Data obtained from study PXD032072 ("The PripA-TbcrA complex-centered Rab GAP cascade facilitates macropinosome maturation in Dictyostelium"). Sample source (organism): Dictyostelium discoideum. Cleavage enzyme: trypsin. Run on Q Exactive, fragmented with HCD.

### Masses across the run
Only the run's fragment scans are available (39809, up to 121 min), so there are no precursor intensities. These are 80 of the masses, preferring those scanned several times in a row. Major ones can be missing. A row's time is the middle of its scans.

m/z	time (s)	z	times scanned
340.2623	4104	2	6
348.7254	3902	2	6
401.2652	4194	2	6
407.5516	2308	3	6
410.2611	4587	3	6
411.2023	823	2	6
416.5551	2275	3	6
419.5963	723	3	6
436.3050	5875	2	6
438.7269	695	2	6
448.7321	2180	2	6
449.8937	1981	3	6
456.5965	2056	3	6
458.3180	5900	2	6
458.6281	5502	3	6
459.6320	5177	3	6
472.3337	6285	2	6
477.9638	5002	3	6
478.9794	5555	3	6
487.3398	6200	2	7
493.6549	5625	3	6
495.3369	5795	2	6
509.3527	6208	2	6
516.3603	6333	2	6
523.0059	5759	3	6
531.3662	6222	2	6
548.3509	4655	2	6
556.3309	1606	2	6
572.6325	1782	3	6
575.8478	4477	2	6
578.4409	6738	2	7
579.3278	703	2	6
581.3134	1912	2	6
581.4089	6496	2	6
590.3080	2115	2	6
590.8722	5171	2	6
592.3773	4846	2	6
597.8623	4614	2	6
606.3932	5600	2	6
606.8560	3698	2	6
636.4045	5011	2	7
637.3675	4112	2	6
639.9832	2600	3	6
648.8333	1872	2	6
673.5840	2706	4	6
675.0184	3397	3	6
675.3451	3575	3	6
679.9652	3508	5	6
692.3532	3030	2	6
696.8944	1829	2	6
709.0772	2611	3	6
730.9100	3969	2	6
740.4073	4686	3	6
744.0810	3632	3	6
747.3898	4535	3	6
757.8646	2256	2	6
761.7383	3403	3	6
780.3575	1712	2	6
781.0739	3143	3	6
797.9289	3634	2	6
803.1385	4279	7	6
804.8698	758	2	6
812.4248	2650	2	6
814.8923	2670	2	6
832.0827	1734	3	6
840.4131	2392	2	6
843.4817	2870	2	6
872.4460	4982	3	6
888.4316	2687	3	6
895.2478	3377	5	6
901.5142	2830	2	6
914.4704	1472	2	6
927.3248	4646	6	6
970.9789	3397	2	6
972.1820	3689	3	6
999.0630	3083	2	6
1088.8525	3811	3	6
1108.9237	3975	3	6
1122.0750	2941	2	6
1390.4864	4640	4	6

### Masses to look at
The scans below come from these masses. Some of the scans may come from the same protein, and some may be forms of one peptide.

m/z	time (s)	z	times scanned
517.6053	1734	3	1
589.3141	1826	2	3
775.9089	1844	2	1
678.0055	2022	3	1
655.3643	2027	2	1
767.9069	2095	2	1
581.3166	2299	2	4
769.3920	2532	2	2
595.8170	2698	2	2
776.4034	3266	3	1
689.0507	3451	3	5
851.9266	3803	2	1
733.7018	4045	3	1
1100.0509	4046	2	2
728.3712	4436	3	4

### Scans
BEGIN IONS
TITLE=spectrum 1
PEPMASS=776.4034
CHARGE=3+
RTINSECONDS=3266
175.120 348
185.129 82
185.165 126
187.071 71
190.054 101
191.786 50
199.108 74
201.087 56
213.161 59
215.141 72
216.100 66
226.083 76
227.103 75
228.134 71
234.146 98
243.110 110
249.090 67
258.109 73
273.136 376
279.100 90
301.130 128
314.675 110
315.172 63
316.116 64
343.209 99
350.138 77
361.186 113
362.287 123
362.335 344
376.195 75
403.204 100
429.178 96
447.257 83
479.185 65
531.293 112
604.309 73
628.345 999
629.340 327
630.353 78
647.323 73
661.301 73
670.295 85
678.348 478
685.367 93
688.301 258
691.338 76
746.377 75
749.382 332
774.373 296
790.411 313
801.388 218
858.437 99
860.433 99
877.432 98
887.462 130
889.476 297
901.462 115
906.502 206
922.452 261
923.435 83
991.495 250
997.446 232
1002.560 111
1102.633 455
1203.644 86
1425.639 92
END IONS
Sequence: KDLYGNVVLSGGTTM[+15.9949]FPGIADR, 90%
From: Major actin (act1, P07830) (or a close relative)
Identified fragments:
y1	175.120
int. GGT	216.100
b2-NH3	227.103
y6++	314.675
int. TTM[+15.9949]	350.138
y3	361.186
y5	531.293
y6	628.345
b6	691.338
b7	790.411
b8	889.476
y8	922.452
b9	1002.560
b12	1203.644

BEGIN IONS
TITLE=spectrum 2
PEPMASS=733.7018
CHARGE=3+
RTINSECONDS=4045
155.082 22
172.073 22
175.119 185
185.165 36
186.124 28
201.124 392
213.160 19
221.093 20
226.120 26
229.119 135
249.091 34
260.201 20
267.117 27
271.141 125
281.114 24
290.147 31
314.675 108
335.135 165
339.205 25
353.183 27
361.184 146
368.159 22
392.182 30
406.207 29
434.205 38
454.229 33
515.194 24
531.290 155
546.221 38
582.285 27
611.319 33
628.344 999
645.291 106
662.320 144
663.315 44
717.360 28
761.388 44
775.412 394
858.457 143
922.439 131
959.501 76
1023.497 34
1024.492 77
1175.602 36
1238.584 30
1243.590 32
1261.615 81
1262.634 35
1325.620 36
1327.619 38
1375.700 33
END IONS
Against scan 1, the neutral mass is about 128.10 Da lighter. The peaks in common include that scan's y1, y3, y5, y6 and y6++. Shifted by that mass: scan 1's b7 to 662.320 (b6 here), b8 to 761.388 (b7 here).
Sequence: DLYGNVVLSGGTTM[+15.9949]FPGIADR, 99%
From: Major actin (act1, P07830) (or a close relative)
Identified fragments:
int. PG	155.082
int. GN	172.073
y1	175.119
int. VL-CO	185.165
a2	201.124
int. VL	213.160
int. YG	221.093
b2	229.119
int. TM[+15.9949]	249.091
int. GNV	271.141
y2	290.147
y6++	314.675
int. YGN	335.135
int. PGIA	339.205
y3	361.184
b3	392.182
int. YGNV	434.205
int. PGIAD	454.229
y5	531.290
b5-NH3	546.221
y11-H2O++	582.285
y6-NH3	611.319
y6	628.344
b6-NH3	645.291
b6	662.320
y13++	663.315
b7	761.388
y7	775.412
y9-CH4SO	959.501
y9	1023.497
y12	1238.584
y13-CH4SO	1261.615
y13	1325.620

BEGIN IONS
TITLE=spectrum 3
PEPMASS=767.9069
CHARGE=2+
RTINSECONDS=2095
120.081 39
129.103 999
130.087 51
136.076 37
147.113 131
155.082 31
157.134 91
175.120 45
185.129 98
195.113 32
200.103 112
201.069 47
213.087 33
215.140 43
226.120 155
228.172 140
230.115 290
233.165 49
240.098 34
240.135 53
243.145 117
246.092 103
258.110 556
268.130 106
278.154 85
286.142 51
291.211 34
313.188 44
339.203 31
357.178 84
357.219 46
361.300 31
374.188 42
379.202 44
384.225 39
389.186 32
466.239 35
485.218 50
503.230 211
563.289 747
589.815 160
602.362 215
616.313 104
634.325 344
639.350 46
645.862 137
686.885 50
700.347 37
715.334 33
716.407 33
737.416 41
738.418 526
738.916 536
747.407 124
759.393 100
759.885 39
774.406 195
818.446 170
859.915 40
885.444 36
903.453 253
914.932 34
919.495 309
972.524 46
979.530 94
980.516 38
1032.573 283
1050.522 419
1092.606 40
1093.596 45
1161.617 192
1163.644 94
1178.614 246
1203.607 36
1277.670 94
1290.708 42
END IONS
Sequence: MNKELTALAPSTMK, 99%
From: Major actin (act1, P07830) (or a close relative)
Identified fragments:
y1-H2O	129.103
y1-NH3	130.087
y1	147.113
b2	246.092
int. PST-H2O	268.130
y2	278.154
int. PST	286.142
int. APST	357.178
b3	374.188
y3	379.202
y4	466.239
b4-H2O	485.218
b4	503.230
y5	563.289
b5	616.313
y6	634.325
y7	747.407
precursor-NH3++	759.393
y8	818.446
y9	919.495
b9	972.524
y10	1032.573
y11	1161.617

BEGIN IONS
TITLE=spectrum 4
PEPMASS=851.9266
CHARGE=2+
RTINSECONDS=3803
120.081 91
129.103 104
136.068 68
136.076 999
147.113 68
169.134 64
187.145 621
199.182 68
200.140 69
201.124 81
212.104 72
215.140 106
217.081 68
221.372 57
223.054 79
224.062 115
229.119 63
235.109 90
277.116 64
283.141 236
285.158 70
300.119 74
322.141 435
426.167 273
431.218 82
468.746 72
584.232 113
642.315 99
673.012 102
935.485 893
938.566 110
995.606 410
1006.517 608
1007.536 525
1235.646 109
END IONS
Sequence: SAYFDIAPSDLTQFK, 90%
From: Carbohydrate-binding domain-containing protein (DDB_G0282255, Q54SS3)
Identified fragments:
Imm-F	120.081
y1-H2O	129.103
Imm-Y	136.076
y1	147.113
int. LT-CO	187.145
int. DI-CO	201.124
int. LT	215.140
int. DI	229.119
int. AY	235.109
int. PSD	300.119
b3	322.141
int. YFD	426.167
b5	584.232
int. PSDLTQ	642.315
y8	935.485
y9	1006.517

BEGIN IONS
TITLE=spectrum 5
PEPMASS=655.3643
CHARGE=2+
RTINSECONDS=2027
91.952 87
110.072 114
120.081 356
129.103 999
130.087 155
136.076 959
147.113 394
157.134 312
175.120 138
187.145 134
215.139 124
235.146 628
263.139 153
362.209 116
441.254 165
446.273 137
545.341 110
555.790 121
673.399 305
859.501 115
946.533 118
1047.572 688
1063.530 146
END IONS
Sequence: VYTSSVQVGTIR, 99%
From: Uncharacterized protein (DDB_G0274971, Q554T1)
Identified fragments:
Imm-Y	136.076
y1	175.120
int. TI-CO	187.145
int. TI	215.139
a2	235.146
b2	263.139
y4	446.273
y5	545.341
y6	673.399
y8	859.501
y9	946.533
y10	1047.572

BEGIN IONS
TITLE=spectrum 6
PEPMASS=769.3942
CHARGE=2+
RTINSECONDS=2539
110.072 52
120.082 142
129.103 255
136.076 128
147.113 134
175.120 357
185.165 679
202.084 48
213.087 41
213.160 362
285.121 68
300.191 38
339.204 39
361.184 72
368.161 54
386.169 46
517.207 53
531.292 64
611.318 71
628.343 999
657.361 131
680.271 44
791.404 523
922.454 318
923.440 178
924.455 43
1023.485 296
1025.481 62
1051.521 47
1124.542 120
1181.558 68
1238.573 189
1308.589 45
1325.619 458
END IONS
Relative to scan 2, this peptide measures about 661.31 Da lighter. The peaks in common include scan 2's y1, y3, y5, y6, y9, y12 and y13.
Sequence: VLSGGTTM[+15.9949]FPGIADR, 99%
From: Major actin (act1, P07830) (or a close relative)
Identified fragments:
Imm-F	120.082
y1	175.120
a2	185.165
int. SGG	202.084
b2	213.160
b3	300.191
b4-H2O	339.204
y3	361.184
y5	531.292
y6-NH3	611.318
y6	628.343
y8	922.454
y9	1023.485
y10	1124.542
y11	1181.558
y12	1238.573
y13-NH3	1308.589
y13	1325.619

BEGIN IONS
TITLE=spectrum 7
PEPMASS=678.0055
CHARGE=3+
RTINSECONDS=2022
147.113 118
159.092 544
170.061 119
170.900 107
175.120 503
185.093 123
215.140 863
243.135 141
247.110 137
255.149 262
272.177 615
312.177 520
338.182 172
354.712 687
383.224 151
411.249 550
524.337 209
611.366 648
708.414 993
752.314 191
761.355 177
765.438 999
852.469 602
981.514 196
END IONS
Sequence: WISKEEYDESGPSIVHR, 99%
From: Major actin (act1, P07830) (or a close relative)
Identified fragments:
Imm-W	159.092
y1	175.120
int. PS	185.093
a2	272.177
y2	312.177
y6++	354.712
y7++	383.224
y3	411.249
y4	524.337
y5	611.366
y6	708.414
y7	765.438
y8	852.469
y9	981.514

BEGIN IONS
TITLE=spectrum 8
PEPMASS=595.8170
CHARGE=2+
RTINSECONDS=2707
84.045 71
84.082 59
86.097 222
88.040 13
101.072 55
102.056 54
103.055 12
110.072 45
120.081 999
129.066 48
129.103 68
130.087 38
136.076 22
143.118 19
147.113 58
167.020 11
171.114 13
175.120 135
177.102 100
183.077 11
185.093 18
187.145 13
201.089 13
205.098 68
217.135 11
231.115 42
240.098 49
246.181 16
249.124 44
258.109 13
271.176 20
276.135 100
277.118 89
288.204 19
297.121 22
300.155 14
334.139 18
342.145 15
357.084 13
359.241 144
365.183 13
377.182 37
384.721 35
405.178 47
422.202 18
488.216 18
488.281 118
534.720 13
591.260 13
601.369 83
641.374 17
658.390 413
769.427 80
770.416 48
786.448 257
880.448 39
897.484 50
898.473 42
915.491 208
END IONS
Sequence: not identified

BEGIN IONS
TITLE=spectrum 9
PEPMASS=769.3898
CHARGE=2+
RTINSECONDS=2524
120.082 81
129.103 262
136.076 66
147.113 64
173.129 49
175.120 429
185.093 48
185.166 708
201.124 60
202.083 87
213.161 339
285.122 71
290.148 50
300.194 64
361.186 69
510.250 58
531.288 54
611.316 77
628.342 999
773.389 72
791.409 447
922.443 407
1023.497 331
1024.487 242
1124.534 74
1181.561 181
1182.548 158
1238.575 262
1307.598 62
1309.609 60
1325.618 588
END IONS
The same precursor as scan 6 and at about the same time. The peaks in common include scan 6's y5, y6, y8, y9, y10, y11, y12 and y13.
Sequence: VLSGGTTM[+15.9949]FPGIADR, 99%
From: Major actin (act1, P07830) (or a close relative)
Identified fragments:
Imm-F	120.082
int. LS-CO	173.129
y1	175.120
a2	185.166
int. LS	201.124
int. SGG	202.083
b2	213.161
y2	290.148
b3	300.194
y3	361.186
y5	531.288
y6-NH3	611.316
y6	628.342
y8	922.443
y9	1023.497
y10	1124.534
y11	1181.561
y12	1238.575
y13-H2O	1307.598
y13	1325.618

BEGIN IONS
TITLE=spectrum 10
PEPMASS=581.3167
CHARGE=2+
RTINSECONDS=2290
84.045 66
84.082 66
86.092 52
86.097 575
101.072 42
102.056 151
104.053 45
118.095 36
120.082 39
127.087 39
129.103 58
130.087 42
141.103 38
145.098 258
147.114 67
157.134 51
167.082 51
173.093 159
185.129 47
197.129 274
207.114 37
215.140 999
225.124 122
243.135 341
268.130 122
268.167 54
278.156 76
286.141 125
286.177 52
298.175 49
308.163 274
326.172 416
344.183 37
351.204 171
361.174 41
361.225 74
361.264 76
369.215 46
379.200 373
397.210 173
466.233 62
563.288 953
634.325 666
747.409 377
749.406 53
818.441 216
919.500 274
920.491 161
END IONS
Against scan 3, this peptide measures about 373.18 Da lighter. Shared peaks include scan 3's y2, y3, y4, y5, y6, y7, y8 and y9. Moved by the same mass: scan 3's b5 to 243.135 (b2 here).
Sequence: ELTALAPSTMK, 99%
From: Major actin (act1, P07830) (or a close relative)
Identified fragments:
Imm-E-H2O	84.045
Imm-K-NH3	84.082
Imm-L/I	86.097
a1	102.056
Imm-M	104.053
y1-H2O	129.103
y1-NH3	130.087
int. TA-CO	145.098
y1	147.114
int. AL-CO	157.134
int. TA	173.093
int. AL	185.129
a2	215.140
b2-H2O	225.124
b2	243.135
int. PST-H2O	268.130
int. LTA-H2O	268.167
y2	278.156
int. PST	286.141
int. LTA	286.177
b3-H2O	326.172
b3	344.183
int. LAPS	369.215
y3	379.200
b4-H2O	397.210
y4	466.233
y5	563.288
y6	634.325
y7	747.409
y8	818.441
y9	919.500

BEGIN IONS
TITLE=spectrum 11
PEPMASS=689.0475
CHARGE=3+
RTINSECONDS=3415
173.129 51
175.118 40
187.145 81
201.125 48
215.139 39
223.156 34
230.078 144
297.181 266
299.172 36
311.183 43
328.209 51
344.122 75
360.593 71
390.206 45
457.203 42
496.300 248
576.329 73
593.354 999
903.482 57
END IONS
Sequence: not identified

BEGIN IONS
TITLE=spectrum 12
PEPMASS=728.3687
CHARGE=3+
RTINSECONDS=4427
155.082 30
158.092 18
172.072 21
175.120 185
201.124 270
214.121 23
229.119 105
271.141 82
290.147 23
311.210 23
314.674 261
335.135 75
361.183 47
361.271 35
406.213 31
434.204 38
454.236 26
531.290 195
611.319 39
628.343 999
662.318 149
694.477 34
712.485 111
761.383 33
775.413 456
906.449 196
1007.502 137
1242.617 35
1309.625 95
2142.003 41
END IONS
Against scan 2, this peptide measures about 16.00 Da lighter. Recurring here: scan 2's b7, y1, y2, y3, y5, y6, y6++ and y7. Moved by the same mass: scan 2's y9 to 1007.502, y13 to 1309.625.
Sequence: DLYGNVVLSGGTTMFPGIADR, 99%
From: Major actin (act1, P07830) (or a close relative)
Identified fragments:
int. PG	155.082
y1-NH3	158.092
int. GN	172.072
y1	175.120
a2	201.124
int. NV	214.121
b2	229.119
int. GNV	271.141
y2	290.147
y6++	314.674
int. YGN	335.135
y3	361.183
int. YGNV	434.204
y5	531.290
y6-NH3	611.319
y6	628.343
b6	662.318
b7	761.383
y7	775.413
y8	906.449
y9	1007.502
y13	1309.625

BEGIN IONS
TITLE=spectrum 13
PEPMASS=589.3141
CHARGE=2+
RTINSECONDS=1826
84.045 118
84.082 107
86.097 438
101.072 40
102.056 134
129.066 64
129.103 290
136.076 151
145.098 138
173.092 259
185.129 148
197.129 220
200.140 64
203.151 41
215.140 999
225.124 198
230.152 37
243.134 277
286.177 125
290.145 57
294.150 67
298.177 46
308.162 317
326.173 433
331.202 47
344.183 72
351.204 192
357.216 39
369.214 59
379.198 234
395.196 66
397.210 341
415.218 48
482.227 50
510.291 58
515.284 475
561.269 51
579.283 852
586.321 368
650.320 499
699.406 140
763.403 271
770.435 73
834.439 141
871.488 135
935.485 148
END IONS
Compared with scan 10, this peptide measures about 15.99 Da heavier. The peaks in common include scan 10's b2 and b3. Shifted by that mass: scan 10's y2 to 294.150, y3 to 395.196, y4 to 482.227, y5 to 579.283, y6 to 650.320.
Sequence: ELTALAPSTM[+15.9949]K, 99%
From: Major actin (act1, P07830) (or a close relative)
Identified fragments:
Imm-E-H2O	84.045
Imm-K-NH3	84.082
Imm-L/I	86.097
a1	102.056
y1-H2O	129.103
int. TA-CO	145.098
int. TA	173.092
int. AL	185.129
a2	215.140
b2-H2O	225.124
y2-CH4SO	230.152
b2	243.134
int. LTA	286.177
y5++	290.145
y2	294.150
b3-H2O	326.173
b3	344.183
int. TALA	357.216
int. LAPS	369.214
y3	395.196
b4-H2O	397.210
b4	415.218
y4	482.227
b5-H2O	510.291
y5-CH4SO	515.284
y5-H2O	561.269
y5	579.283
y6-CH4SO	586.321
y6	650.320
y7-CH4SO	699.406
y7	763.403
y8	834.439
y9-CH4SO	871.488
y9	935.485

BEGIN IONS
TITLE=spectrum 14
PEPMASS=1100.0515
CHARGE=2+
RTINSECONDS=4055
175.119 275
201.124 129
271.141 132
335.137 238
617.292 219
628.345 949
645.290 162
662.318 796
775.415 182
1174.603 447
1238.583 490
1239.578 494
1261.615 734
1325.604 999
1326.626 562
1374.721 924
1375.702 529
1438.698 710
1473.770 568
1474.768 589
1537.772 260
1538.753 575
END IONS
Same neutral mass as scan 2, in a different charge state and at about the same time. Shared peaks include scan 2's b6, y1, y6, y7, y12 and y13.
Sequence: DLYGNVVLSGGTTM[+15.9949]FPGIADR, 90%
From: Major actin (act1, P07830) (or a close relative)
Identified fragments:
y1	175.119
a2	201.124
int. GNV	271.141
int. YGN	335.137
y6	628.345
b6-NH3	645.290
b6	662.318
y7	775.415
y12	1238.583
y12 M+1	1239.578
y13-CH4SO	1261.615
y13	1325.604
y14	1438.698
y15-CH4SO	1473.770
y15-CH4SO M+1	1474.768
y15	1537.772

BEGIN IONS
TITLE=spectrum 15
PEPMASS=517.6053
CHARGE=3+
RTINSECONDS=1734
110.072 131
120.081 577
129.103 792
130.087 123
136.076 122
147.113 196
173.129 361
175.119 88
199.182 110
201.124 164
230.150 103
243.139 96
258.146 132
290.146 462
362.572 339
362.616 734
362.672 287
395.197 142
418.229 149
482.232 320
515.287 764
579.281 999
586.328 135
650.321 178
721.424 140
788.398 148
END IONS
Against scan 3, the neutral mass is about 15.99 Da heavier. The peaks in common include scan 3's y1. Moved by the same mass: that scan's y3 to 395.197, y4 to 482.232, y5 to 579.281, y6 to 650.321.
Sequence: MNKELTALAPSTM[+15.9949]K, 90%
From: Major actin (act1, P07830) (or a close relative)
Identified fragments:
y1-H2O	129.103
y1-NH3	130.087
y1	147.113
y2-CH4SO	230.150
y5-CH4SO++	258.146
y5++	290.146
y3	395.197
y4-CH4SO	418.229
y4	482.232
y5-CH4SO	515.287
y5	579.281
y6	650.321
b7	788.398

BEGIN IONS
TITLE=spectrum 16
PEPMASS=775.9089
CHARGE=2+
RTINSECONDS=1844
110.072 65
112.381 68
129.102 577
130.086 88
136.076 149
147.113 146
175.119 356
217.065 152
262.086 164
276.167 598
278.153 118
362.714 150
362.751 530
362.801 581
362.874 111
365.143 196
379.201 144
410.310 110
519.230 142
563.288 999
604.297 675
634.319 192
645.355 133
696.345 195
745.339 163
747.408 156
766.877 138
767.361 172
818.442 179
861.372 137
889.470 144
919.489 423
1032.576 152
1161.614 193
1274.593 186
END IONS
Relative to scan 3, the neutral mass is about 16.00 Da heavier. The peaks in common include that scan's y3, y5, y6, y7, y8, y9, y10 and y11. Shifted by that mass: that scan's b4 to 519.230.
Sequence: M[+15.9949]NKELTALAPSTMK, 99%
From: Major actin (act1, P07830) (or a close relative)
Identified fragments:
y1-H2O	129.102
y1-NH3	130.086
y1	147.113
b2	262.086
y2	278.153
y3	379.201
b4	519.230
y5	563.288
y6	634.319
y12++	645.355
y7	747.408
y8	818.442
y9	919.489
y10	1032.576
y11	1161.614

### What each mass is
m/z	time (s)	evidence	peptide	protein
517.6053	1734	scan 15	MNKELTALAPSTM[+15.9949]K	act1 (or a close relative)
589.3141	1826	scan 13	ELTALAPSTM[+15.9949]K	act1 (or a close relative)
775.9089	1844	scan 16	M[+15.9949]NKELTALAPSTMK	act1 (or a close relative)
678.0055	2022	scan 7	WISKEEYDESGPSIVHR	act1 (or a close relative)
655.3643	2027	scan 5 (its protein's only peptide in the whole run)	VYTSSVQVGTIR	Uncharacterized protein (Q554T1) (rests on one peptide)
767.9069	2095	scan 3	MNKELTALAPSTMK	act1 (or a close relative)
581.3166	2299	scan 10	ELTALAPSTMK	act1 (or a close relative)
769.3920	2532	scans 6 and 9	VLSGGTTM[+15.9949]FPGIADR	act1 (or a close relative)
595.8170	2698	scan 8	unknown	-
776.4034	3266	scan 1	KDLYGNVVLSGGTTM[+15.9949]FPGIADR	act1 (or a close relative)
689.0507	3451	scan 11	unknown	-
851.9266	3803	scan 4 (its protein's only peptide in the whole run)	SAYFDIAPSDLTQFK	Carbohydrate-binding domain-containing protein (Q54SS3) (rests on one peptide)
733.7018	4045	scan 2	DLYGNVVLSGGTTM[+15.9949]FPGIADR	act1 (or a close relative)
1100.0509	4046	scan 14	DLYGNVVLSGGTTM[+15.9949]FPGIADR	act1 (or a close relative)
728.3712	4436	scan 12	DLYGNVVLSGGTTMFPGIADR	act1 (or a close relative)

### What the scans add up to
- Scans 1, 2, 3, 6, 7, 9, 10, 12, 13, 14, 15 and 16: 6 peptides of Major actin (act1, P07830). These scans cover residues 292-327 and 357-373 of its 376 residues. Each could also come from a close relative.